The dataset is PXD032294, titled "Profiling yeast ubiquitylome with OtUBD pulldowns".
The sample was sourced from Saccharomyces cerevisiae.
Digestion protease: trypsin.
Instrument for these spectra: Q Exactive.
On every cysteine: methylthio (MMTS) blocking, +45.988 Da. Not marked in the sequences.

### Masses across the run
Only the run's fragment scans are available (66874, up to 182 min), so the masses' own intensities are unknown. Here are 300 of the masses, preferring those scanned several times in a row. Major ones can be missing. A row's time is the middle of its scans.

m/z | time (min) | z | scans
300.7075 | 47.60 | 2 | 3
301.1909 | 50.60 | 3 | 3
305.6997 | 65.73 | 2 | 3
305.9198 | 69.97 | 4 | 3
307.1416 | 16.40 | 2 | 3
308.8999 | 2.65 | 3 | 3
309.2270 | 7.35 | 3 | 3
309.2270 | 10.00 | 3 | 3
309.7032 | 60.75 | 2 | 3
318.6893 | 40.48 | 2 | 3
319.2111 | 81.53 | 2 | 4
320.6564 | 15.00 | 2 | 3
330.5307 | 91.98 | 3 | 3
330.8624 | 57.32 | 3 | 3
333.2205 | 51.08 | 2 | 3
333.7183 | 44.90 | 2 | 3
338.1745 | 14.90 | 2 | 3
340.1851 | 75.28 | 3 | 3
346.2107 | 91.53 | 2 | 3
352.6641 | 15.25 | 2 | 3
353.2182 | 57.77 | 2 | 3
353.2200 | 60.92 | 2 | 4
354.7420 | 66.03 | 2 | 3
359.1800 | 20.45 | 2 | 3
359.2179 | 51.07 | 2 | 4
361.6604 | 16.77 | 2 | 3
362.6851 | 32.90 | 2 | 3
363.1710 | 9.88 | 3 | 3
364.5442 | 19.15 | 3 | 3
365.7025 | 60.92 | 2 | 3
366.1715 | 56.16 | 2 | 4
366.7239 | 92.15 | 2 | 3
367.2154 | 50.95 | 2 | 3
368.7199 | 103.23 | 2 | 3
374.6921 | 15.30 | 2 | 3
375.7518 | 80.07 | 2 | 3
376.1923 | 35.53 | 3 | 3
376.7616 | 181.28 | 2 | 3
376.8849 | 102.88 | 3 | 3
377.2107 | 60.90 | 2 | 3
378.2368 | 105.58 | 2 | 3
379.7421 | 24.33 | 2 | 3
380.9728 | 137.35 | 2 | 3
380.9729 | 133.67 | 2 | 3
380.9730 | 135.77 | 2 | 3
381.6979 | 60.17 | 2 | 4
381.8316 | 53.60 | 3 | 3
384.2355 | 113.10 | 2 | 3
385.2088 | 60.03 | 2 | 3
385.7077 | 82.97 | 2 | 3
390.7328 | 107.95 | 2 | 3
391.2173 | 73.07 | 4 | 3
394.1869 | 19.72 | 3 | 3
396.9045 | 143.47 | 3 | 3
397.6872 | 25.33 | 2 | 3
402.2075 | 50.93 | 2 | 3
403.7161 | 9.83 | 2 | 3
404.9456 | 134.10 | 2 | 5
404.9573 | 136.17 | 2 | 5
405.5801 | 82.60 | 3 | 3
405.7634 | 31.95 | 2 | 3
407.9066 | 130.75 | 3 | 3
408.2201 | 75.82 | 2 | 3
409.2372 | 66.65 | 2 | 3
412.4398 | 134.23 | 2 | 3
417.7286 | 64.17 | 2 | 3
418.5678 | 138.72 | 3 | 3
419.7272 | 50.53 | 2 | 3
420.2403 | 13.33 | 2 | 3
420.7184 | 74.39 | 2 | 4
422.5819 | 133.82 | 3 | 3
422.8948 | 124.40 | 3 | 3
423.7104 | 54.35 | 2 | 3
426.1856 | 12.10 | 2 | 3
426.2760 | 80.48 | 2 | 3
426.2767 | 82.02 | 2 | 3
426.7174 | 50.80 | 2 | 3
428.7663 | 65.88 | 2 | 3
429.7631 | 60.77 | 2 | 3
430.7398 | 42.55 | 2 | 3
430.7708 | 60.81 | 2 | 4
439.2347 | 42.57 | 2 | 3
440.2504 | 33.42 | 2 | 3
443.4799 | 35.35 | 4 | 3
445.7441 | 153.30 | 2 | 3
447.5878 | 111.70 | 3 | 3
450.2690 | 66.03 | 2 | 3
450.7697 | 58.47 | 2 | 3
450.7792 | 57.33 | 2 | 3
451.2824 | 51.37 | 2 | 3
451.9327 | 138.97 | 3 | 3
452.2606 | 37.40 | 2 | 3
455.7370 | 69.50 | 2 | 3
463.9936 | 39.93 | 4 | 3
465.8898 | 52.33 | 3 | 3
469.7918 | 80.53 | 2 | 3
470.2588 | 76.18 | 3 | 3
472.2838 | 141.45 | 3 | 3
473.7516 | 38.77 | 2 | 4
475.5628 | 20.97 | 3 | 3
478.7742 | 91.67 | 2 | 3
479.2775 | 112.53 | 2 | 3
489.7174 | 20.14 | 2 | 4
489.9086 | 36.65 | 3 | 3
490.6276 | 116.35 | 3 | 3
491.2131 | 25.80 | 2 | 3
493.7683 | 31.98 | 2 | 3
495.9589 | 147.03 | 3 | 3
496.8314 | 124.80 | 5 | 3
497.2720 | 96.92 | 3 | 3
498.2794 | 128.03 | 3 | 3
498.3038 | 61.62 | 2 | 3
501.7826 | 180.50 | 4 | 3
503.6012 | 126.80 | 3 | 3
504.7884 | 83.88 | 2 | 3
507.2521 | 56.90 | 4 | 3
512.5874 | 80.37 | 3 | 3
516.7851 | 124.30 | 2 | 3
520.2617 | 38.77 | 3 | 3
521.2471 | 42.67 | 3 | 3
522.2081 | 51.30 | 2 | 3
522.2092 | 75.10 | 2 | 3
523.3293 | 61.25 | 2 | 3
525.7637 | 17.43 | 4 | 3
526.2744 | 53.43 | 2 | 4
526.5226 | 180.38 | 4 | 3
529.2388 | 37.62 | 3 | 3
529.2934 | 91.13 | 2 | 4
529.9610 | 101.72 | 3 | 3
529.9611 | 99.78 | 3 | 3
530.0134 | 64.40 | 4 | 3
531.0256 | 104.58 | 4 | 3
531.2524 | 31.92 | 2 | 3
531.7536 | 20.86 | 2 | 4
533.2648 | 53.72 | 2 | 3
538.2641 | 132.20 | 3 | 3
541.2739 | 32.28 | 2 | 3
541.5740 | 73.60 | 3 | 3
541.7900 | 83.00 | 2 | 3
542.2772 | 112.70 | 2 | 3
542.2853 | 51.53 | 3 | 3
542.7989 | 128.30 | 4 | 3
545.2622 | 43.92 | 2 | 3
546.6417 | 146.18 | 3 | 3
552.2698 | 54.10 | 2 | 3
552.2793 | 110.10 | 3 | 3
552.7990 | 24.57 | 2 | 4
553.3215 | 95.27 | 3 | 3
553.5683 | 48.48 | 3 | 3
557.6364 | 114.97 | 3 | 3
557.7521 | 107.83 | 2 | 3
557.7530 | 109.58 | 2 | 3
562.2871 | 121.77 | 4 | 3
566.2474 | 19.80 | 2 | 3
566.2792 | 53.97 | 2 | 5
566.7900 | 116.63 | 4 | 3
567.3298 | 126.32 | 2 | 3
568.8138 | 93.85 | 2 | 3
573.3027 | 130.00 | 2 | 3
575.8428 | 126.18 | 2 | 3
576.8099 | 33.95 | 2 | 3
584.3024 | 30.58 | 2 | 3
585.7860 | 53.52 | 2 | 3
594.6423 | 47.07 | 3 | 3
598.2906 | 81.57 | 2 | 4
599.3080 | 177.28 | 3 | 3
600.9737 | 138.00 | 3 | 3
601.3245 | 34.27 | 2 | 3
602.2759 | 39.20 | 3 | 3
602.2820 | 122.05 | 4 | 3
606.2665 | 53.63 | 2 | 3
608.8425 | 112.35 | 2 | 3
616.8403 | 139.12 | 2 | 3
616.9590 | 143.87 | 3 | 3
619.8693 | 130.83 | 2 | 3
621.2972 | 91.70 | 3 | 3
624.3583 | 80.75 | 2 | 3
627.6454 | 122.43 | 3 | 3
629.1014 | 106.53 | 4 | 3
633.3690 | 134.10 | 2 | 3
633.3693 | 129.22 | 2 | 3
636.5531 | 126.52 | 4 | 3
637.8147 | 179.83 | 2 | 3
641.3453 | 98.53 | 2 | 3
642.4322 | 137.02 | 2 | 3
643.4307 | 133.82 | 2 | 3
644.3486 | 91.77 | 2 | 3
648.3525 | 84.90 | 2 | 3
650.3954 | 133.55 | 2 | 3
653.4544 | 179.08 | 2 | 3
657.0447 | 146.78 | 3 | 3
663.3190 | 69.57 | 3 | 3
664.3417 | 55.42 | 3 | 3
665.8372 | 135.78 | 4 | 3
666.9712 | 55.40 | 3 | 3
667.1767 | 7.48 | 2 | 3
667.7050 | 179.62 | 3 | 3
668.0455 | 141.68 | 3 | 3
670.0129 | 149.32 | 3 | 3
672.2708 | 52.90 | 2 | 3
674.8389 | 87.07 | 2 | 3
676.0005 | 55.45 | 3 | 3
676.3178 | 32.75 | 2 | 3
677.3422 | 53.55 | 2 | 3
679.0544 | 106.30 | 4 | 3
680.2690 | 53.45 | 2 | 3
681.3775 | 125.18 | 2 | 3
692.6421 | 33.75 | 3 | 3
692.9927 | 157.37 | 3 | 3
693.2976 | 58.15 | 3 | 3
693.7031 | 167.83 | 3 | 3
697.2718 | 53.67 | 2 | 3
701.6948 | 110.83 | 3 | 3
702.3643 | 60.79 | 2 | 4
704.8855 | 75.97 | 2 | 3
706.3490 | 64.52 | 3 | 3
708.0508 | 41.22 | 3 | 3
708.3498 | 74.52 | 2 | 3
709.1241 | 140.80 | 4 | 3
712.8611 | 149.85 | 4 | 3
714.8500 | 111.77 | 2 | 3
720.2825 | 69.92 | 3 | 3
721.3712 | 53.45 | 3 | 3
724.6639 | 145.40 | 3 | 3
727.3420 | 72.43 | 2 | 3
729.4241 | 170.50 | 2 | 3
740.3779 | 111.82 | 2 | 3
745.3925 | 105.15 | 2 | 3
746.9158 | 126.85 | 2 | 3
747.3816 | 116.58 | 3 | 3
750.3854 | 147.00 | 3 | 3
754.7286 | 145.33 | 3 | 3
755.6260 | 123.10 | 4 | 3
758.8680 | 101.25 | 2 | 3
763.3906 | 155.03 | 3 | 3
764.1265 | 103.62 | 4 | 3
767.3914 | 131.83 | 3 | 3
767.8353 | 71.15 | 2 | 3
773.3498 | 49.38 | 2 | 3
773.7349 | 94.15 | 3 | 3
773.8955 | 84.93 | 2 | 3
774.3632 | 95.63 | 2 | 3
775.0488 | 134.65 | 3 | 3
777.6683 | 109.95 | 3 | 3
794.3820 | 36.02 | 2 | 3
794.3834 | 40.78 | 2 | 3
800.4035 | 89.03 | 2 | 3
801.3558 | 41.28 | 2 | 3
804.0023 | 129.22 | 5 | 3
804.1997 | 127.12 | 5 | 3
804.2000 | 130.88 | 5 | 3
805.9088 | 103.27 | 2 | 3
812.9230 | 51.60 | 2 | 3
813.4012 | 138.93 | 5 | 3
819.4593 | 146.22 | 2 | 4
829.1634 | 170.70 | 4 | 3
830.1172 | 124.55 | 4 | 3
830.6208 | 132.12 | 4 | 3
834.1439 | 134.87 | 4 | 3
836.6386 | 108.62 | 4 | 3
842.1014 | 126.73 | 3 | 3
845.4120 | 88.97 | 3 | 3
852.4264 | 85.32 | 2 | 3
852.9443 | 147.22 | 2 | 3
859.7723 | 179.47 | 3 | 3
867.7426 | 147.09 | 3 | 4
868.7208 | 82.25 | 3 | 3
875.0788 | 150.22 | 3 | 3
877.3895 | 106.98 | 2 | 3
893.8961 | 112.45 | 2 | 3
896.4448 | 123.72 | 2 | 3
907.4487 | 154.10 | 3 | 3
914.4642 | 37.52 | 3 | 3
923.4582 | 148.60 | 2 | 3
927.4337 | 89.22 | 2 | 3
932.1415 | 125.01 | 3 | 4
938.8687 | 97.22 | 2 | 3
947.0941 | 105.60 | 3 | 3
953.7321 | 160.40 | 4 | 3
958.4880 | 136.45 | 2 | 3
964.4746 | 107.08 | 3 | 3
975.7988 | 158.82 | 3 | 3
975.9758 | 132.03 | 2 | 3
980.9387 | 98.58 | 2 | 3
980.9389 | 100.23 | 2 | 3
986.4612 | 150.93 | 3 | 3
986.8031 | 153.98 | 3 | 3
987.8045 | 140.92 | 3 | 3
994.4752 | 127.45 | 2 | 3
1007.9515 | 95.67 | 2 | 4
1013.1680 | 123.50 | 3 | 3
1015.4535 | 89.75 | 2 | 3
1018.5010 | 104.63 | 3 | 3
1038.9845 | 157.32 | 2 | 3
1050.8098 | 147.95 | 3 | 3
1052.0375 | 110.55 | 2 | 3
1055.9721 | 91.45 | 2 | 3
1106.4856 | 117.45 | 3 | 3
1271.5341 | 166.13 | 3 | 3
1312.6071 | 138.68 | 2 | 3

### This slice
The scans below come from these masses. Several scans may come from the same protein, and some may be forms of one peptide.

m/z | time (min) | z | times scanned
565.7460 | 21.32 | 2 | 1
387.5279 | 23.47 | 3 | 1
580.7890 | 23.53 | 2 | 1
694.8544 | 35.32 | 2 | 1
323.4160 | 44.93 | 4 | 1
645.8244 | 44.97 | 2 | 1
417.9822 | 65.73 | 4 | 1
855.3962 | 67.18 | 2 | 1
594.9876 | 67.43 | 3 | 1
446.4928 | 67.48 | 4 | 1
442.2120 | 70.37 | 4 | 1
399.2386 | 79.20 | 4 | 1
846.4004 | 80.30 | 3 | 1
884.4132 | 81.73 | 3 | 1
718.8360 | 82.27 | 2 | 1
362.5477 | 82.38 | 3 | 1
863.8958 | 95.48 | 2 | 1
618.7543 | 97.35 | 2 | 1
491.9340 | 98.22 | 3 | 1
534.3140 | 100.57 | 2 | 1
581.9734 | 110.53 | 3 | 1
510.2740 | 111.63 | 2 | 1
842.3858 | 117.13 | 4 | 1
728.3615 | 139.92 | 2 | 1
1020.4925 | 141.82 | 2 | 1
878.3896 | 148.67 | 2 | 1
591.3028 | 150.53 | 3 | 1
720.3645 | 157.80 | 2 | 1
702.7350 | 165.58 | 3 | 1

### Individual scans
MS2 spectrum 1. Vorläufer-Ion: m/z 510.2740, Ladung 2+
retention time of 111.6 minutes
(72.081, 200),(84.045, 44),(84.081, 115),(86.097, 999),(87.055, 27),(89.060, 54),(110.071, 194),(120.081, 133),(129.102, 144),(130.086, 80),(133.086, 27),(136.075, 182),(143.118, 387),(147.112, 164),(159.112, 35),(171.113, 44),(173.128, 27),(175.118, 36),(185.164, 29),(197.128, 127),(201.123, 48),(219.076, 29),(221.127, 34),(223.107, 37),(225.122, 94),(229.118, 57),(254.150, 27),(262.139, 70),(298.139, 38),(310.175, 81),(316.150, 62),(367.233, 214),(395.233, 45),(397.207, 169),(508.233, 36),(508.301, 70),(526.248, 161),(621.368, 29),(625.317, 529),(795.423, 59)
Leading candidate: (-17.03)-QLGIVESYK, 99%
Source protein: T-complex protein 1 subunit beta (CCT2, P39076)
Fragment ions: 72.081 [Imm-V] | 84.045 [a1] | 84.081 [Imm-K-NH3] | 86.097 [Imm-L/I] | 129.102 [y1-H2O] | 130.086 [y1-NH3] | 136.075 [Imm-Y] | 143.118 [int(LG-CO)] | 147.112 [y1] | 171.113 [int(LG)] | 197.128 [a2] | 201.123 [int(VE-CO)] | 225.122 [b2] | 229.118 [int(VE)] | 254.150 [a3] | 298.139 [int(VES-H2O)] | 310.175 [y2] | 316.150 [int(VES)] | 397.207 [y3] | 526.248 [y4] | 625.317 [y5] | 795.423 [y7]

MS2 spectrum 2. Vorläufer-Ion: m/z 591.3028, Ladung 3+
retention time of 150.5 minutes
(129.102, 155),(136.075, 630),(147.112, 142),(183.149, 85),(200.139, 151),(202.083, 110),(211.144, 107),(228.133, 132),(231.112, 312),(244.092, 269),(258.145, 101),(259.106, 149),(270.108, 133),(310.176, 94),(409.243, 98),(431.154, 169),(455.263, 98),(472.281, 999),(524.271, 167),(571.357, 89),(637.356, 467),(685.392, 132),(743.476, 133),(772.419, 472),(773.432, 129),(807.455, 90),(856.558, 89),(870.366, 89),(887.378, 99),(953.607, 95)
Leading candidate: DQFNPGDLLSNVPLSR, 90%
Source protein: Lysophospholipase NTE1 (NTE1, Q04958)
Fragment ions: 228.133 [y4-NH3(2+)] | 244.092 [b2] | 270.108 [int(PGD)] | 455.263 [y4-NH3] | 472.281 [y4] | 571.357 [y5] | 685.392 [y6] | 772.419 [y7] | 870.366 [b8-NH3] | 887.378 [b8]

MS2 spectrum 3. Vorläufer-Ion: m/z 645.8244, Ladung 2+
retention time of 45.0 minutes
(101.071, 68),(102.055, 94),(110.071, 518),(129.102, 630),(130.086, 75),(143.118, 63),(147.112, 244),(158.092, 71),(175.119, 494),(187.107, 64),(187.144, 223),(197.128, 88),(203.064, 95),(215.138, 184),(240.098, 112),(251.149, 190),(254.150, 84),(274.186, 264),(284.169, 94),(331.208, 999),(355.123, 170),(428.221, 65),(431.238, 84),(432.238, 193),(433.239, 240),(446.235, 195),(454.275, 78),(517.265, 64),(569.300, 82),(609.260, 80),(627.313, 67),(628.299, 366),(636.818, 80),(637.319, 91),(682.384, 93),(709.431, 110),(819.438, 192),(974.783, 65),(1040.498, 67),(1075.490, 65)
Leading candidate: EQDVHLDGIHK, 99%
Source protein: t-SNARE affecting a late Golgi compartment protein 1 (TLG1, Q03322)
Fragment ions: 101.071 [Imm-Q] | 102.055 [a1] | 110.071 [Imm-H] | 129.102 [y1-H2O] | 130.086 [y1-NH3] | 147.112 [y1] | 240.098 [b2-H2O] | 284.169 [y2] | 355.123 [b3-H2O] | 454.275 [y4] | 517.265 [y9(2+)] | 569.300 [y5] | 609.260 [b5] | 636.818 [parent-H2O(2+)] | 637.319 [parent-H2O(2+) M+1] | 682.384 [y6] | 819.438 [y7]

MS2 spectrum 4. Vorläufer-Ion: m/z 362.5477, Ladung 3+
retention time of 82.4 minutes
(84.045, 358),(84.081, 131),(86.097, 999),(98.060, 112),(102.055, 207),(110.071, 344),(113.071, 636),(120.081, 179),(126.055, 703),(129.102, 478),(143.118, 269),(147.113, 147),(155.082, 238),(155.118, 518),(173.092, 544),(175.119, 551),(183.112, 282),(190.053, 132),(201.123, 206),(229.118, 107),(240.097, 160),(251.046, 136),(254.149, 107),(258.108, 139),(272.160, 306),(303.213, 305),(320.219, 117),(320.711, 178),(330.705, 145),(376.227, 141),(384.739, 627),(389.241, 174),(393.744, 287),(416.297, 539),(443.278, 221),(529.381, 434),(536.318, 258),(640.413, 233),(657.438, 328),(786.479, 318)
Leading candidate: QQ(+0.98)LDALKLR, 55% or Q(+0.98)QLDALKLR, 40%
Localization is not certain.
Source protein: t-SNARE affecting a late Golgi compartment protein 1 (TLG1, Q03322)
Fragment ions for the first candidate: 84.045 [Imm-Q-NH3] | 84.081 [Imm-K-NH3] | 86.097 [Imm-L/I] | 175.119 [y1] | 240.097 [b2-H2O] | 258.108 [b2] | 416.297 [y3] | 529.381 [y4]

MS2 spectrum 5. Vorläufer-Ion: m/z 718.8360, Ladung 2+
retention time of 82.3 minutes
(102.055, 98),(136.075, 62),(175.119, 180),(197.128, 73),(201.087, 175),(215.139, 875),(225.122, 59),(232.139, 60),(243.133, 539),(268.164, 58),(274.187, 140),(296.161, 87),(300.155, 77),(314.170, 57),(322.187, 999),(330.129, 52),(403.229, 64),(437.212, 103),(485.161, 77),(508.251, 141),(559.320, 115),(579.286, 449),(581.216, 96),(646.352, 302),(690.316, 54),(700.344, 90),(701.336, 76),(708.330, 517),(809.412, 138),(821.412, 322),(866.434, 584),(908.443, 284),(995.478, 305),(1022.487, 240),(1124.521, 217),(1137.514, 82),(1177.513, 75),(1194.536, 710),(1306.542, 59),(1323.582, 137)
Leading candidate: IEGDNSLEAADFR, 99%
Source protein: 1,3-beta-glucan synthase component FKS1 (FKS1, P38631) (or a close relative)
Fragment ions: 102.055 [Imm-E] | 175.119 [y1] | 201.087 [int(EA)] | 215.139 [a2] | 225.122 [b2-H2O] | 243.133 [b2] | 296.161 [int(LEA-H2O)] | 300.155 [b3] | 314.170 [int(LEA)] | 322.187 [y2] | 437.212 [y3] | 508.251 [y4] | 579.286 [y5] | 690.316 [y6-H2O] | 708.330 [y6] | 821.412 [y7] | 908.443 [y8] | 1022.487 [y9] | 1137.514 [y10] | 1177.513 [y11-NH3] | 1194.536 [y11] | 1306.542 [y12-NH3] | 1323.582 [y12]

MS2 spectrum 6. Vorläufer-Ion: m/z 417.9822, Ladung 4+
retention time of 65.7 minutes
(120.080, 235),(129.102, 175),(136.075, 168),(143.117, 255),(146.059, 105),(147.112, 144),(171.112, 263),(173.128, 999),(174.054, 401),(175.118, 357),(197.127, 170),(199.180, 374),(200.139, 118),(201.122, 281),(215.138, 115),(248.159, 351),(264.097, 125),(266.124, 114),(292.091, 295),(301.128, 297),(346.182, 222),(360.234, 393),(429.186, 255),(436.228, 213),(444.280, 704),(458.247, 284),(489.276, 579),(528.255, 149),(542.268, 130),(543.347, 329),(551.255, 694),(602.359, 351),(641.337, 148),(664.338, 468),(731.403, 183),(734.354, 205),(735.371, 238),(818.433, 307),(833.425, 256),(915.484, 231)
Leading candidate: LLYHQVPSEIEGKR, 99%
Source protein: 1,3-beta-glucan synthase component FKS1 (FKS1, P38631) (or a close relative)
Fragment ions: 136.075 [Imm-Y] | 175.118 [y1] | 199.180 [a2] | 360.234 [y3] | 429.186 [int(YHQ)] | 458.247 [y8(2+)] | 489.276 [y4] | 528.255 [int(YHQV)] | 542.268 [int(LYHQ)] | 602.359 [y5] | 731.403 [y6] | 818.433 [y7] | 915.484 [y8]

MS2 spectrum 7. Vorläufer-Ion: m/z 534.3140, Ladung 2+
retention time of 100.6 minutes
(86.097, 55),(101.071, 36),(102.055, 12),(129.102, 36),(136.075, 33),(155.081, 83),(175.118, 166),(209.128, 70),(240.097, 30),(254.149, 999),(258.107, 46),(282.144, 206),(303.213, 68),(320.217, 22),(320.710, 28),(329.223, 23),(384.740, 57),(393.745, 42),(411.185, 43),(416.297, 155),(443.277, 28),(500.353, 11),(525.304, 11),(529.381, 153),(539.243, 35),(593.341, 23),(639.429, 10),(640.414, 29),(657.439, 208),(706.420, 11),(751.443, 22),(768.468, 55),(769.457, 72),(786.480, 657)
Leading candidate: (-17.03)-QQLDALKLR, 98%
Source protein: t-SNARE affecting a late Golgi compartment protein 1 (TLG1, Q03322)
Fragment ions: 86.097 [Imm-L/I] | 101.071 [Imm-Q] | 175.118 [y1] | 240.097 [b2] | 416.297 [y3] | 525.304 [parent-H2O(2+)] | 529.381 [y4] | 539.243 [b5]

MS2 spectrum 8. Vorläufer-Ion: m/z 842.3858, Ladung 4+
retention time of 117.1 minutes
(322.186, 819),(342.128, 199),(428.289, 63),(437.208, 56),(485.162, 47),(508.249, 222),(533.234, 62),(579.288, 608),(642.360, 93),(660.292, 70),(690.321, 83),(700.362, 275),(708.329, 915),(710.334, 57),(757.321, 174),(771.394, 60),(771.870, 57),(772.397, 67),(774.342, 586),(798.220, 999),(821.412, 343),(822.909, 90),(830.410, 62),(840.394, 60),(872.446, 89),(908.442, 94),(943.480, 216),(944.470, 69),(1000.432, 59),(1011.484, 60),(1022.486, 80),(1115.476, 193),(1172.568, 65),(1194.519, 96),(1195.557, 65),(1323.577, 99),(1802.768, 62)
Relative to scan 5, the neutral mass is about 1929.86 Da heavier. Recurring here: that scan's y2, y4, y5, y6, y7, y8, y9 and y12.
Leading candidate: KAMEEANPEDTEETLNKIEGDNSLEAADFR, 99%
Source protein: 1,3-beta-glucan synthase component FKS1 (FKS1, P38631)
Fragment ions: 322.186 [y2] | 342.128 [int(PED)] | 508.249 [y4] | 579.288 [y5] | 690.321 [y6-H2O] | 708.329 [y6] | 757.321 [b7-NH3] | 774.342 [b7] | 821.412 [y7] | 908.442 [y8] | 1000.432 [b9] | 1011.484 [y18(2+)] | 1022.486 [y9] | 1323.577 [y12] | 1802.768 [b16]

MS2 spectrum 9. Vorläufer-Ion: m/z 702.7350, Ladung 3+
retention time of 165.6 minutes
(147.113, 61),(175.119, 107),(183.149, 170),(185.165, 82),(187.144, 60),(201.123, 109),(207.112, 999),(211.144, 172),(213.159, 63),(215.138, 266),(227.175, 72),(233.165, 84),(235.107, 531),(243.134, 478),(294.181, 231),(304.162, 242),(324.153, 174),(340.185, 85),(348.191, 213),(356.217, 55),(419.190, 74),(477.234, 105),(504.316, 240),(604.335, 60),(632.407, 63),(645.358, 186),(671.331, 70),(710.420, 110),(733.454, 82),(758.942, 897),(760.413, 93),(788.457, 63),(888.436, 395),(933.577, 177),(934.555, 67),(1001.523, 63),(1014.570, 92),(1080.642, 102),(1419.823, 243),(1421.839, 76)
Leading candidate: SFLELPPELFSITKPIFK, 99%
Source protein: Uncharacterized protein YJL016W (YJL016W, P47072)
Fragment ions: 147.113 [y1] | 183.149 [int(LP-CO)] | 187.144 [int(IT-CO)] | 201.123 [int(SI)] | 207.112 [a2] | 211.144 [int(LP)] | 215.138 [int(IT)] | 235.107 [b2] | 243.134 [int(LE)] | 294.181 [y2] | 324.153 [int(PPE)] | 340.185 [int(ELP)] | 348.191 [b3] | 356.217 [int(LEL)] | 477.234 [b4] | 504.316 [y4] | 632.407 [y5] | 710.420 [y12(2+)] | 733.454 [y6] | 758.942 [y13(2+)] | 933.577 [y8] | 1080.642 [y9] | 1419.823 [y12]

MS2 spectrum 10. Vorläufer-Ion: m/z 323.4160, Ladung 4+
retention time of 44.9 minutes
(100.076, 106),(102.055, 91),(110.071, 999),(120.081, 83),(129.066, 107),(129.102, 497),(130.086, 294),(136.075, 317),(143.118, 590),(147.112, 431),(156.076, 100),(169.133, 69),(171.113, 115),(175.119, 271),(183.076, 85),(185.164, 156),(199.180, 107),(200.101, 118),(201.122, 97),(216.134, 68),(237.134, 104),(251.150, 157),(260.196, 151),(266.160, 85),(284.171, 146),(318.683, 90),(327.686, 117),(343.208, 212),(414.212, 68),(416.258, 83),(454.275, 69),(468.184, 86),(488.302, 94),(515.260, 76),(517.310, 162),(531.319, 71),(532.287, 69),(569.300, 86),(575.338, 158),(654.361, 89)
The same neutral mass as scan 3, at another charge and at about the same time. Recurring here: that scan's y1, y2, y4 and y5.
Leading candidate: EQDVHLDGIHK, 90%
Source protein: t-SNARE affecting a late Golgi compartment protein 1 (TLG1, Q03322)
Fragment ions: 102.055 [a1] | 110.071 [Imm-H] | 129.102 [y1-H2O] | 130.086 [y1-NH3] | 147.112 [y1] | 266.160 [y2-H2O] | 284.171 [y2] | 454.275 [y4] | 569.300 [y5]

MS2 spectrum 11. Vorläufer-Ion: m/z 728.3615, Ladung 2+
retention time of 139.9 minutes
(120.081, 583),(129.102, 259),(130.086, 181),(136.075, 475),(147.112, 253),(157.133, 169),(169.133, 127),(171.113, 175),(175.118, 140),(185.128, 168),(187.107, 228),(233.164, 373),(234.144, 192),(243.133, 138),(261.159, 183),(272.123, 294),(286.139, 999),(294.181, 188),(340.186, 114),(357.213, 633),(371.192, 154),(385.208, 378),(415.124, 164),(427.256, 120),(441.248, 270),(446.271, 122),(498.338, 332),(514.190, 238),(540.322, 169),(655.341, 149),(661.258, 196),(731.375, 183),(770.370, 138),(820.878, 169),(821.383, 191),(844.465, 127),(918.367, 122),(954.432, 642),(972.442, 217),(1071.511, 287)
Leading candidate: LGDVVW(+15.99)DDVFFK, 90%
Source protein: 1,3-beta-glucan synthase component FKS1 (FKS1, P38631)
Fragment ions: 120.081 [Imm-F] | 129.102 [y1-H2O] | 130.086 [y1-NH3] | 147.112 [y1] | 171.113 [b2] | 272.123 [int(GDV)] | 286.139 [b3] | 294.181 [y2] | 357.213 [a4] | 371.192 [int(GDVV)] | 385.208 [b4] | 441.248 [y3] | 655.341 [y5] | 770.370 [y6] | 954.432 [y7-H2O] | 972.442 [y7] | 1071.511 [y8]

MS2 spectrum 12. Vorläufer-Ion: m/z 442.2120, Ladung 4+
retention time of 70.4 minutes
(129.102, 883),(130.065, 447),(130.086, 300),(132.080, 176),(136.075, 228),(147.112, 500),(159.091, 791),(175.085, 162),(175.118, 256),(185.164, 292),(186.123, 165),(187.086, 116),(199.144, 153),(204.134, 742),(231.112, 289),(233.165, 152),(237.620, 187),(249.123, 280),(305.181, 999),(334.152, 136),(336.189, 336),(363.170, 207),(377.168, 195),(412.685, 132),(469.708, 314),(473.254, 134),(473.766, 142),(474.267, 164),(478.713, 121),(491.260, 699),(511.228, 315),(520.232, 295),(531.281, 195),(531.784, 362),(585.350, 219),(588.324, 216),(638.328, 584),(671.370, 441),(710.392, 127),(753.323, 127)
Leading candidate: EFKNDHANTAFWTGK, 90%
Source protein: 1,3-beta-glucan synthase component FKS1 (FKS1, P38631) (or a close relative)
Fragment ions: 129.102 [y1-H2O] | 130.086 [y1-NH3] | 147.112 [y1] | 159.091 [Imm-W] | 186.123 [y2-H2O] | 204.134 [y2] | 237.620 [y4-NH3(2+)] | 249.123 [a2] | 305.181 [y3] | 334.152 [int(FW)] | 377.168 [b6-H2O(2+)] | 412.685 [b7-H2O(2+)] | 469.708 [b8-H2O(2+)] | 473.254 [y4-H2O] | 478.713 [b8(2+)] | 491.260 [y4] | 520.232 [b9-H2O(2+)] | 638.328 [y5] | 753.323 [b6-H2O]

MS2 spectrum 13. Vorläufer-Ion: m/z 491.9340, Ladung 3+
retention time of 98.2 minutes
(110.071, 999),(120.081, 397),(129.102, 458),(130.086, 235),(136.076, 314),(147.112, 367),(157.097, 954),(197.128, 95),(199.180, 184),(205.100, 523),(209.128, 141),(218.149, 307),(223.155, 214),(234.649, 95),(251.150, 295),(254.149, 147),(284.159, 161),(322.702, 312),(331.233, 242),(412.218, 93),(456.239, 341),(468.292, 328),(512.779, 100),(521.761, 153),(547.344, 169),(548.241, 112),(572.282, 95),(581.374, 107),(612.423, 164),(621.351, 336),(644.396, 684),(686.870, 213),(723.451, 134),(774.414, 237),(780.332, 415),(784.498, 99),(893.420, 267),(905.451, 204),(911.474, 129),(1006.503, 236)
Leading candidate: TMFREDLIHIAK, 99%
Source protein: T-complex protein 1 subunit beta (CCT2, P39076)
Fragment ions: 110.071 [Imm-H] | 120.081 [Imm-F] | 129.102 [y1-H2O] | 130.086 [y1-NH3] | 147.112 [y1] | 205.100 [a2] | 218.149 [y2] | 223.155 [int(IH-CO)] | 234.649 [y4(2+)] | 251.150 [int(IH)] | 331.233 [y3] | 468.292 [y4] | 548.241 [int(FRED)] | 572.282 [b9(2+)] | 581.374 [y5] | 621.351 [y10(2+)] | 686.870 [y11(2+)] | 780.332 [b6] | 893.420 [b7] | 1006.503 [b8]

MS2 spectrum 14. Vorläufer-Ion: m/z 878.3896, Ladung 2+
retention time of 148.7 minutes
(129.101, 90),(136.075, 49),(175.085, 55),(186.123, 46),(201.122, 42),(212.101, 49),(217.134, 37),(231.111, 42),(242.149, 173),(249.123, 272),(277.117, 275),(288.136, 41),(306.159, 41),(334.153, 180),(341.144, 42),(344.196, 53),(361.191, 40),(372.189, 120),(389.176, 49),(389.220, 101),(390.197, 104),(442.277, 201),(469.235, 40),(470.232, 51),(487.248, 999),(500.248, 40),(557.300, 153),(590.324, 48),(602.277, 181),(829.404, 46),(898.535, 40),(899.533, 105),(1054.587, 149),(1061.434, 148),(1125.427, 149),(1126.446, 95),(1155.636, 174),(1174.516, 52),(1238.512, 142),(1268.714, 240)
Leading candidate: EFLQLCM(+15.99)NIDPNEK, 99%
Source protein: Asparagine synthetase [glutamine-hydrolyzing] 1 (ASN1, P49089)
Fragment ions: 129.101 [y1-H2O] | 212.101 [int(PN)] | 242.149 [int(LQ)] | 249.123 [a2] | 277.117 [b2] | 341.144 [int(PNE)] | 372.189 [b3-H2O] | 390.197 [b3] | 469.235 [y4-H2O] | 470.232 [y4-NH3] | 487.248 [y4] | 500.248 [b4-H2O] | 602.277 [y5] | 829.404 [y7] | 1061.434 [y9-CH4SO] | 1125.427 [y9] | 1174.516 [y10-CH4SO] | 1238.512 [y10]

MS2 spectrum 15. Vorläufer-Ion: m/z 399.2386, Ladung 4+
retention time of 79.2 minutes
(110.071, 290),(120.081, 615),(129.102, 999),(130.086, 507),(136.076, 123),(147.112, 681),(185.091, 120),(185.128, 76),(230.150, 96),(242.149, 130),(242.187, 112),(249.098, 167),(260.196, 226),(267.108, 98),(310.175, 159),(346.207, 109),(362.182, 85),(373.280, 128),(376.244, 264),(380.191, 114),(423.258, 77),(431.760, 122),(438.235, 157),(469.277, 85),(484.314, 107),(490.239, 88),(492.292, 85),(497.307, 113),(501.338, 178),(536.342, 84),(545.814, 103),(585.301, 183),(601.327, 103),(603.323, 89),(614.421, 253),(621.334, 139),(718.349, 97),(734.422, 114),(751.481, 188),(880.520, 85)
Leading candidate: LKGSTNLEHIQIIK, 99%
Source protein: T-complex protein 1 subunit beta (CCT2, P39076)
Fragment ions: 110.071 [Imm-H] | 129.102 [y1-H2O] | 130.086 [y1-NH3] | 147.112 [y1] | 242.149 [int(IQ)] | 242.187 [b2] | 249.098 [int(EH-H2O)] | 260.196 [y2] | 267.108 [int(EH)] | 362.182 [int(LEH-H2O)] | 373.280 [y3] | 376.244 [y6(2+)] | 380.191 [int(LEH)] | 431.760 [y7-H2O(2+)] | 469.277 [b5-H2O] | 484.314 [y4-NH3] | 492.292 [int(HIQI)] | 497.307 [y8(2+)] | 501.338 [y4] | 545.814 [y9-NH3(2+)] | 601.327 [b6] | 614.421 [y5] | 751.481 [y6] | 880.520 [y7]

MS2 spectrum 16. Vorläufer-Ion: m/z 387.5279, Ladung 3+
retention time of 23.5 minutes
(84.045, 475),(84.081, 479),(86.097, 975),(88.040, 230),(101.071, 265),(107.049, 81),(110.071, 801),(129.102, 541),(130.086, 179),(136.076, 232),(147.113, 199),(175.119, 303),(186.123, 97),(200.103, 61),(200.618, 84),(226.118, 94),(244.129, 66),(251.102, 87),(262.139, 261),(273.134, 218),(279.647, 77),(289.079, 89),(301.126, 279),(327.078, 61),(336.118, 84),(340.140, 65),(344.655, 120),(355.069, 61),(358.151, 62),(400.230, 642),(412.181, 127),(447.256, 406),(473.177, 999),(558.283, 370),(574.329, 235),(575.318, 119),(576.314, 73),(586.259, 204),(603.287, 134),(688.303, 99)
Leading candidate: HYGDLQGKDK, 99%
Source protein: Phosphoglycerate mutase 1 (GPM1, P00950)
Fragment ions: 84.045 [Imm-Q-NH3] | 84.081 [Imm-K-NH3] | 86.097 [Imm-L/I] | 88.040 [Imm-D] | 101.071 [Imm-Q] | 110.071 [Imm-H] | 129.102 [y1-H2O] | 130.086 [y1-NH3] | 136.076 [Imm-Y] | 147.113 [y1] | 186.123 [int(GK)] | 244.129 [y2-H2O] | 262.139 [y2] | 273.134 [a2] | 279.647 [y5-NH3(2+)] | 301.126 [b2] | 336.118 [int(YGD)] | 340.140 [b3-H2O] | 358.151 [b3] | 447.256 [y4] | 473.177 [b4] | 558.283 [y5-NH3] | 575.318 [y5] | 586.259 [b5]

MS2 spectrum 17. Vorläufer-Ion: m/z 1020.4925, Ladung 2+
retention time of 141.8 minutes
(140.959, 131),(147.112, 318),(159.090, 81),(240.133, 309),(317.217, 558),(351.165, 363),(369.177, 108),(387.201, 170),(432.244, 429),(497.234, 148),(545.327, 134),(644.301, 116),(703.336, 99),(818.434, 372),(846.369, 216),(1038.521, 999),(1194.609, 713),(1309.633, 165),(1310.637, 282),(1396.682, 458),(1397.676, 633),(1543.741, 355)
Leading candidate: (-17.03)-QKEQFSDGVGYSWIDGLK, 99%
Source protein: Asparagine synthetase [glutamine-hydrolyzing] 1 (ASN1, P49089)
Fragment ions: 147.112 [y1] | 159.090 [Imm-W] | 240.133 [b2] | 317.217 [y3] | 351.165 [b3-H2O] | 369.177 [b3] | 387.201 [int(SWI)] | 432.244 [y4] | 497.234 [b4] | 545.327 [y5] | 644.301 [b5] | 818.434 [y7] | 1038.521 [y9] | 1194.609 [y11] | 1309.633 [y12] | 1543.741 [y14]

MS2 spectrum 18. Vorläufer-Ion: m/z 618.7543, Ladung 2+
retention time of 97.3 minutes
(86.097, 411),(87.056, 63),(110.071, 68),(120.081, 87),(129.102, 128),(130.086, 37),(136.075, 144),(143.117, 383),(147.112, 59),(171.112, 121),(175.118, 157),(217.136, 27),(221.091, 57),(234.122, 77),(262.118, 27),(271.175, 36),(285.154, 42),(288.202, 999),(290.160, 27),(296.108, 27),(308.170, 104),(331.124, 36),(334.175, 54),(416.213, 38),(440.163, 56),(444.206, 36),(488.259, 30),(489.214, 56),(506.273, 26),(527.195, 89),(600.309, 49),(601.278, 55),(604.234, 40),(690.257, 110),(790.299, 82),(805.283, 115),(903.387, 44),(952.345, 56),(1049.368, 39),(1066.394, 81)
Leading candidate: GINFDYSGSCK, 99%
Source protein: Uncharacterized vacuolar membrane protein YNR061C (YNR061C, P53747)
Fragment ions: 86.097 [Imm-L/I] | 87.056 [Imm-N] | 120.081 [Imm-F] | 129.102 [y1-H2O] | 130.086 [y1-NH3] | 136.075 [Imm-Y] | 143.117 [a2] | 147.112 [y1] | 171.112 [b2] | 234.122 [int(NF-CO)] | 262.118 [int(NF)] | 285.154 [b3] | 296.108 [y2] | 440.163 [y4] | 527.195 [y5] | 690.257 [y6] | 805.283 [y7] | 952.345 [y8] | 1049.368 [y9-NH3] | 1066.394 [y9]

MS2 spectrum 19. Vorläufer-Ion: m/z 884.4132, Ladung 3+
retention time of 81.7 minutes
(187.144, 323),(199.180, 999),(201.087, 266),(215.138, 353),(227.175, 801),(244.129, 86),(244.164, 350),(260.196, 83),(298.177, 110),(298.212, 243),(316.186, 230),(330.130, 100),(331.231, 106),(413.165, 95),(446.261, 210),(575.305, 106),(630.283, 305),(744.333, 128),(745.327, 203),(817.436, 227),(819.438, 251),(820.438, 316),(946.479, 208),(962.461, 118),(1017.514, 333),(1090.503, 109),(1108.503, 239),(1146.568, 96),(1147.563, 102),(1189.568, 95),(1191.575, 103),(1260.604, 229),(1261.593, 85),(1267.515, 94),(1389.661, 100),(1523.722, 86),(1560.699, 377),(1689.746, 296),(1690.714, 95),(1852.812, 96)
Leading candidate: ILAEETAAYEGNENEAEK(+114.03)EDALK, 90%
Source protein: 1,3-beta-glucan synthase component FKS1 (FKS1, P38631)
Fragment ions: 199.180 [a2] | 201.087 [int(AE)] | 227.175 [b2] | 244.129 [int(TAA)] | 260.196 [y2] | 298.212 [b3] | 330.130 [int(AEE)] | 331.231 [y3] | 446.261 [y4] | 575.305 [y5] | 817.436 [y6] | 946.479 [y7] | 1017.514 [y8] | 1146.568 [y9] | 1147.563 [y9 M+1] | 1260.604 [y10] | 1389.661 [y11] | 1560.699 [y13] | 1689.746 [y14] | 1852.812 [y15]

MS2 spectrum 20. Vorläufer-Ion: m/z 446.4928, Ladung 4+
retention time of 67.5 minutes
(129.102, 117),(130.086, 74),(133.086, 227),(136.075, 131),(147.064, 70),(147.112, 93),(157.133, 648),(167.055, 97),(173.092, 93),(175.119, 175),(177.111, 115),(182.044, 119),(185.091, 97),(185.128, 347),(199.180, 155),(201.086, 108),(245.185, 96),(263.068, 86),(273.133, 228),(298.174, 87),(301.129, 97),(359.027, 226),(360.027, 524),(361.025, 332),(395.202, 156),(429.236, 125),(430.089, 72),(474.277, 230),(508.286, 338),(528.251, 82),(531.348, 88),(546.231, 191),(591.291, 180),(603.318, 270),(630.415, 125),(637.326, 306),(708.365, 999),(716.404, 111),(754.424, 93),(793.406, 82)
Leading candidate: LLYHQVPSEIEGK(+114.04)R, 40% or other, 60%
Source protein: 1,3-beta-glucan synthase component FKS1 (FKS1, P38631) (or a close relative), if the peptide is right
Fragment ions: 136.075 [Imm-Y] | 175.119 [y1] | 199.180 [a2] | 474.277 [y3] | 603.318 [y4] | 716.404 [y5] | 754.424 [b6]

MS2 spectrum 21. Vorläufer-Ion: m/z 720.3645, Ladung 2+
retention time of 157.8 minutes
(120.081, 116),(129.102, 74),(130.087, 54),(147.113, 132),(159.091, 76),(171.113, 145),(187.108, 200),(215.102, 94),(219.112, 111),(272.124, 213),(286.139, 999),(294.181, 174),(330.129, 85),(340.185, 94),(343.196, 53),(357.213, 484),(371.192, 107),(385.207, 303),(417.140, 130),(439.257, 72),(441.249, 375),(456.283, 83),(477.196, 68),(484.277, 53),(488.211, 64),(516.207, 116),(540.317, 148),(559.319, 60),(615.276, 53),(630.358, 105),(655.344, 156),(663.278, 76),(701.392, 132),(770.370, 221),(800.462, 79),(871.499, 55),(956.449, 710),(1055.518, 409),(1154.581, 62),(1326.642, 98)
Relative to scan 11, the neutral mass is about 15.99 Da lighter. Recurring here: scan 11's b2, b3, b4, y1, y2, y3, y5 and y6. Shifted by that mass: that scan's y7 to 956.449, y8 to 1055.518.
Leading candidate: LGDVVWDDVFFK, 99%
Source protein: 1,3-beta-glucan synthase component FKS1 (FKS1, P38631)
Fragment ions: 120.081 [Imm-F] | 129.102 [y1-H2O] | 130.087 [y1-NH3] | 147.113 [y1] | 159.091 [Imm-W] | 171.113 [b2] | 187.108 [int(DV-CO)] | 215.102 [int(DV)] | 272.124 [int(GDV)] | 286.139 [b3] | 294.181 [y2] | 330.129 [int(DDV)] | 357.213 [a4] | 371.192 [int(GDVV)] | 385.207 [b4] | 417.140 [int(WDD)] | 441.249 [y3] | 456.283 [a5] | 477.196 [int(DDVF)] | 484.277 [b5] | 516.207 [int(VWDD)] | 540.317 [y4] | 655.344 [y5] | 770.370 [y6] | 956.449 [y7] | 1055.518 [y8] | 1154.581 [y9] | 1326.642 [y11]

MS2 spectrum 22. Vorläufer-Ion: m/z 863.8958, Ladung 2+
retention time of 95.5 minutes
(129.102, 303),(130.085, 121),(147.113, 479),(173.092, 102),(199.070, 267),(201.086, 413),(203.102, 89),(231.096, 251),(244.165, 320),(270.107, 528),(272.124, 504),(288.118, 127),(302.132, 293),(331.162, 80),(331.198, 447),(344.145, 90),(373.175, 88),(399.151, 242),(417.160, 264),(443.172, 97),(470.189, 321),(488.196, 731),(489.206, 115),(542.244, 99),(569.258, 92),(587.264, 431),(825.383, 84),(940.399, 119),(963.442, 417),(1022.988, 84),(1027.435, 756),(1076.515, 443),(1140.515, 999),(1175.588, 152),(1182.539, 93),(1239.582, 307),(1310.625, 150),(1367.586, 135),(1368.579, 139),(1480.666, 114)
Leading candidate: DTAEAVISDEM(+15.99)FASPK, 99%
Source protein: Asparagine synthetase [glutamine-hydrolyzing] 1 (ASN1, P49089)
Fragment ions: 129.102 [y1-H2O] | 130.085 [y1-NH3] | 147.113 [y1] | 173.092 [int(TA)] | 199.070 [b2-H2O] | 201.086 [int(AE)] | 244.165 [y2] | 270.107 [b3-H2O] | 272.124 [int(AEA)] | 288.118 [b3] | 302.132 [int(TAE)] | 331.198 [y3] | 399.151 [b4-H2O] | 417.160 [b4] | 470.189 [b5-H2O] | 488.196 [b5] | 569.258 [b6-H2O] | 587.264 [b6] | 825.383 [y7] | 940.399 [y8] | 963.442 [y9-CH4SO] | 1027.435 [y9] | 1076.515 [y10-CH4SO] | 1140.515 [y10] | 1175.588 [y11-CH4SO] | 1239.582 [y11] | 1310.625 [y12]

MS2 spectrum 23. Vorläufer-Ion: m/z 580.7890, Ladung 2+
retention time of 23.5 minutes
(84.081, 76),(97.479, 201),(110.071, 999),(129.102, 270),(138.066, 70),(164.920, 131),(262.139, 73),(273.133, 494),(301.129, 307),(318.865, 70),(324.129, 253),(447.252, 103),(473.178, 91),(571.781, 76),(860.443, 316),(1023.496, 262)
The same neutral mass as scan 16, at another charge and at about the same time. Recurring here: scan 16's b2, b4, y2 and y4.
Leading candidate: HYGDLQGKDK, 99%
Source protein: Phosphoglycerate mutase 1 (GPM1, P00950)
Fragment ions: 84.081 [Imm-K-NH3] | 110.071 [Imm-H] | 129.102 [y1-H2O] | 262.139 [y2] | 273.133 [a2] | 301.129 [b2] | 447.252 [y4] | 473.178 [b4] | 571.781 [parent-H2O(2+)] | 860.443 [y8] | 1023.496 [y9]

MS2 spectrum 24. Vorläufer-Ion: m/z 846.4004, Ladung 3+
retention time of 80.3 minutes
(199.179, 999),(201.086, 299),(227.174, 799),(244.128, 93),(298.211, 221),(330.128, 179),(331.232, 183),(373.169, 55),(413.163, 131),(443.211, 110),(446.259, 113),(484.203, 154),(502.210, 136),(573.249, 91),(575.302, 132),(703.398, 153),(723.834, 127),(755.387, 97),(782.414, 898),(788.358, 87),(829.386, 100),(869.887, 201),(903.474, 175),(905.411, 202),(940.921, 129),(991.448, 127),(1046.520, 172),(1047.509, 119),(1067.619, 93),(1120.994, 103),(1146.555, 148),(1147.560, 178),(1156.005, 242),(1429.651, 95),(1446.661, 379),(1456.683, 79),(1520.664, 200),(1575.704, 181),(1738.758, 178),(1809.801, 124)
Compared with scan 19, this peptide measures about 114.04 Da lighter. Recurring here: that scan's b2, b3, y3, y4 and y5. Moved by the same mass: that scan's y6 to 703.398, y8 to 903.474, y10 to 1146.555, y13 to 1446.661, y14 to 1575.704.
Leading candidate: ILAEETAAYEGNENEAEKEDALK, 99%
Source protein: 1,3-beta-glucan synthase component FKS1 (FKS1, P38631)
Fragment ions: 199.179 [a2] | 201.086 [int(AE)] | 227.174 [b2] | 244.128 [int(TAA)] | 298.211 [b3] | 330.128 [int(AEE)] | 331.232 [y3] | 373.169 [int(KED)] | 443.211 [int(LAEE)] | 446.259 [y4] | 502.210 [int(EKED)] | 575.302 [y5] | 703.398 [y6] | 723.834 [y13(2+)] | 788.358 [y14(2+)] | 869.887 [y15(2+)] | 903.474 [y8] | 905.411 [y16(2+)] | 940.921 [y17(2+)] | 991.448 [y18(2+)] | 1146.555 [y10] | 1147.560 [y10 M+1] | 1156.005 [y21(2+)] | 1446.661 [y13] | 1575.704 [y14] | 1738.758 [y15] | 1809.801 [y16]

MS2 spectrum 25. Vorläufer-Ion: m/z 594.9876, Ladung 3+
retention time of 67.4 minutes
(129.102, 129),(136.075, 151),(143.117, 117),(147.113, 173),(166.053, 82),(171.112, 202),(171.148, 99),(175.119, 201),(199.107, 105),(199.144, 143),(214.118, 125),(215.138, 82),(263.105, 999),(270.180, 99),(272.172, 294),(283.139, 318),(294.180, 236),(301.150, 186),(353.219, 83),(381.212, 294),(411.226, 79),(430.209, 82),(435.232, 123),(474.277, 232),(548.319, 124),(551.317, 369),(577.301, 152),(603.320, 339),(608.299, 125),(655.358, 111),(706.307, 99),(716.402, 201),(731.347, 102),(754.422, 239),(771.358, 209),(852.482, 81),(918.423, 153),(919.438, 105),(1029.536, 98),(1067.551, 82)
Leading candidate: LLYHQVPSEIEGK(+114.04)R, 40% or other, 60%
Source protein: 1,3-beta-glucan synthase component FKS1 (FKS1, P38631) (or a close relative), if the peptide is right
Fragment ions: 136.075 [Imm-Y] | 175.119 [y1] | 474.277 [y3] | 603.320 [y4] | 655.358 [b5] | 716.402 [y5] | 754.422 [b6] | 1029.536 [y8] | 1067.551 [b9]

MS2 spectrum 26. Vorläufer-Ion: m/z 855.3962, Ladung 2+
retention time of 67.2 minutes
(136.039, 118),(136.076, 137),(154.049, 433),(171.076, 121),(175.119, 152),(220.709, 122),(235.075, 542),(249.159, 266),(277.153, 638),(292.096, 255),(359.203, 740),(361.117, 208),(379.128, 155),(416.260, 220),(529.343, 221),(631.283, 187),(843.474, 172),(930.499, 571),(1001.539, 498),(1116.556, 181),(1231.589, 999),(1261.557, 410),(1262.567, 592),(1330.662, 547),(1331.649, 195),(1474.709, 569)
Leading candidate: SM(+15.99)GSVDDASNAEILQR as its M+1 isotope, 99%
Source protein: RNA-binding protein RMD9-like, mitochondrial (YBR238C, P38330)
Fragment ions: 171.076 [b2-CH4SO] | 175.119 [y1] | 235.075 [b2] | 292.096 [b3] | 361.117 [b4-H2O] | 379.128 [b4] | 416.260 [y3] | 529.343 [y4] | 843.474 [y7] | 930.499 [y8] | 1001.539 [y9] | 1116.556 [y10] | 1231.589 [y11] | 1330.662 [y12] | 1474.709 [y14]

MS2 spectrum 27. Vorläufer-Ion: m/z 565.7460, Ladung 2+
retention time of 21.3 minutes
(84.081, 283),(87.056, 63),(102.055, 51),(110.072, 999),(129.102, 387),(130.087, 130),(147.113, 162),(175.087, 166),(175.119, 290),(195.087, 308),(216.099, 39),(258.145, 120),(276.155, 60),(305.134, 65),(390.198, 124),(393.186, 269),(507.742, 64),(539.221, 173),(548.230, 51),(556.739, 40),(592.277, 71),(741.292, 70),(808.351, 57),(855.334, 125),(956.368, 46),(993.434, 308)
Leading candidate: HGQSEW(+15.99)NEK, 90%
Source protein: Phosphoglycerate mutase 1 (GPM1, P00950)
Fragment ions: 84.081 [Imm-K-NH3] | 87.056 [Imm-N] | 102.055 [Imm-E] | 110.072 [Imm-H] | 129.102 [y1-H2O] | 130.087 [y1-NH3] | 147.113 [y1] | 195.087 [b2] | 216.099 [int(QS)] | 258.145 [y2-H2O] | 276.155 [y2] | 305.134 [b3-H2O] | 390.198 [y3] | 539.221 [b5] | 556.739 [parent-H2O(2+)] | 592.277 [y4] | 741.292 [b6] | 808.351 [y6] | 855.334 [b7] | 993.434 [y8]

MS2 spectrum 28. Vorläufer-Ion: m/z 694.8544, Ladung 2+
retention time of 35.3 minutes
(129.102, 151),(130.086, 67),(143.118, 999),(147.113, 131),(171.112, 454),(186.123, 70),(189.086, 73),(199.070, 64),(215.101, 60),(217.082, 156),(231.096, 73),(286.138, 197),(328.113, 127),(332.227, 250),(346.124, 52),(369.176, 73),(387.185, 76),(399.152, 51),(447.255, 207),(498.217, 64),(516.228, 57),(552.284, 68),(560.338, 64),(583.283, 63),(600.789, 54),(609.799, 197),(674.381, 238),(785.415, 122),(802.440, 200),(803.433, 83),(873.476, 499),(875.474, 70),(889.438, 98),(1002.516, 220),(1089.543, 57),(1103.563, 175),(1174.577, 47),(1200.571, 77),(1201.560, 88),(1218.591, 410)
Leading candidate: AVDTEAQNIDGKK, 99%
Source protein: T-complex protein 1 subunit beta (CCT2, P39076)
Fragment ions: 129.102 [y1-H2O] | 130.086 [y1-NH3] | 143.118 [a2] | 147.113 [y1] | 171.112 [b2] | 186.123 [int(GK)] | 189.086 [int(DT-CO)] | 199.070 [int(DT-H2O)] | 215.101 [int(VD)] | 217.082 [int(DT)] | 231.096 [int(TE)] | 286.138 [b3] | 328.113 [int(DTE-H2O)] | 332.227 [y3] | 346.124 [int(DTE)] | 369.176 [b4-H2O] | 387.185 [b4] | 447.255 [y4] | 498.217 [b5-H2O] | 516.228 [b5] | 552.284 [y10(2+)] | 560.338 [y5] | 600.789 [y11-H2O(2+)] | 609.799 [y11(2+)] | 674.381 [y6] | 785.415 [y7-NH3] | 802.440 [y7] | 873.476 [y8] | 1002.516 [y9] | 1103.563 [y10] | 1200.571 [y11-H2O] | 1201.560 [y11-NH3] | 1218.591 [y11]

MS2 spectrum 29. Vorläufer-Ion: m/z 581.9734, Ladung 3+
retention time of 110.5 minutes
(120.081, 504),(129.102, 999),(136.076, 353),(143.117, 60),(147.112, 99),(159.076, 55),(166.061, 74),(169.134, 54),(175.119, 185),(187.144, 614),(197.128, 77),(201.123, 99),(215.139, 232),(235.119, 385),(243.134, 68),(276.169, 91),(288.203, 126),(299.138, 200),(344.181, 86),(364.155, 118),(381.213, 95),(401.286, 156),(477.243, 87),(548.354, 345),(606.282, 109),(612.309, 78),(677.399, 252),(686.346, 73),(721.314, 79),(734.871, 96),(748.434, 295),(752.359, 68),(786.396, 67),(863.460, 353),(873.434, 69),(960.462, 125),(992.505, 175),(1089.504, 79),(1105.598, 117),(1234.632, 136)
Leading candidate: FKPHELEN(+0.98)AEFLLR, 99%
Source protein: 1,3-beta-glucan synthase component FKS1 (FKS1, P38631) (or a close relative)
Fragment ions: 120.081 [Imm-F] | 175.119 [y1] | 276.169 [b2] | 288.203 [y2] | 401.286 [y3] | 477.243 [int(PHEL)] | 548.354 [y4] | 677.399 [y5] | 686.346 [y11(2+)] | 721.314 [int(PHELEN(+0.98))] | 734.871 [y12(2+)] | 748.434 [y6] | 863.460 [y7] | 992.505 [y8] | 1105.598 [y9] | 1234.632 [y10]

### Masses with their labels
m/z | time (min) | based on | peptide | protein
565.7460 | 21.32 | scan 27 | HGQSEW(+15.99)NEK | GPM1
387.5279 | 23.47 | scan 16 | HYGDLQGKDK | GPM1
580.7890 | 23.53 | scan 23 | HYGDLQGKDK | GPM1
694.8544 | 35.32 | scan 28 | AVDTEAQNIDGKK | CCT2
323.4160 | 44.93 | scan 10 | EQDVHLDGIHK | TLG1
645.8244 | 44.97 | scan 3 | EQDVHLDGIHK | TLG1
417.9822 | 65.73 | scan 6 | LLYHQVPSEIEGKR | FKS1 (or a close relative)
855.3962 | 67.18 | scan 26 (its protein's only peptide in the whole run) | SM(+15.99)GSVDDASNAEILQR as its M+1 isotope | YBR238C (rests on one peptide)
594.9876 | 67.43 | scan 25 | LLYHQVPSEIEGK(+114.04)R (only a guess) | FKS1 (or a close relative), if the peptide is right
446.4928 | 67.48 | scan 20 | LLYHQVPSEIEGK(+114.04)R (only a guess) | FKS1 (or a close relative), if the peptide is right
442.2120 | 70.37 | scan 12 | EFKNDHANTAFWTGK | FKS1 (or a close relative)
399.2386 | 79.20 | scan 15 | LKGSTNLEHIQIIK | CCT2
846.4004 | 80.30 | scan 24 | ILAEETAAYEGNENEAEKEDALK | FKS1
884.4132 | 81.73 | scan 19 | ILAEETAAYEGNENEAEK(+114.03)EDALK | FKS1
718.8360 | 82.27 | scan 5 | IEGDNSLEAADFR | FKS1 (or a close relative)
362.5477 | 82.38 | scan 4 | QQ(+0.98)LDALKLR (site uncertain) | TLG1
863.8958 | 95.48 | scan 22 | DTAEAVISDEM(+15.99)FASPK | ASN1
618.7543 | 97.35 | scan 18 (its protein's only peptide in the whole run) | GINFDYSGSCK | YNR061C (rests on one peptide)
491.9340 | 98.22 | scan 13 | TMFREDLIHIAK | CCT2
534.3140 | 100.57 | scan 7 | (-17.03)-QQLDALKLR | TLG1
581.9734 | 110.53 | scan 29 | FKPHELEN(+0.98)AEFLLR | FKS1 (or a close relative)
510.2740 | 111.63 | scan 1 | (-17.03)-QLGIVESYK | CCT2
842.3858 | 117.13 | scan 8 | KAMEEANPEDTEETLNKIEGDNSLEAADFR | FKS1
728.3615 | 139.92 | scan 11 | LGDVVW(+15.99)DDVFFK | FKS1
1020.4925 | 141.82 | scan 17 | (-17.03)-QKEQFSDGVGYSWIDGLK | ASN1
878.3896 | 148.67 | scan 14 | EFLQLCM(+15.99)NIDPNEK | ASN1
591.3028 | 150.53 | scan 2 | DQFNPGDLLSNVPLSR | NTE1
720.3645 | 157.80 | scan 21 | LGDVVWDDVFFK | FKS1
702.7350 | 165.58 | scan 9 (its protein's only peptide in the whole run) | SFLELPPELFSITKPIFK | YJL016W (rests on one peptide)

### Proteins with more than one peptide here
- Scans 1, 13, 15 and 28: 4 peptides of T-complex protein 1 subunit beta (CCT2, P39076). These scans cover residues 147-158, 184-197, 414-426 and 484-492 of its 527 residues.
- Scans 3, 4, 7 and 10: 2 peptides of t-SNARE affecting a late Golgi compartment protein 1 (TLG1, Q03322). These scans cover residues 82-90 and 137-147 of its 224 residues.
- Scans 5, 6, 8, 11, 12, 19, 21, 24 and 29: 7 peptides of 1,3-beta-glucan synthase component FKS1 (FKS1, P38631). These scans cover residues 259-288, 426-437, 775-788, 893-915, 1010-1023 and 1698-1712 of its 1876 residues. 4 of the peptides could also come from a close relative. Scans 20 and 25 may belong here too.
- Scans 14, 17 and 22: 3 peptides of Asparagine synthetase [glutamine-hydrolyzing] 1 (ASN1, P49089). These scans cover residues 427-440 and 478-511 of its 572 residues.
- Scans 16, 23 and 27: 2 peptides of Phosphoglycerate mutase 1 (GPM1, P00950). These scans cover residues 9-17 and 89-98 of its 247 residues.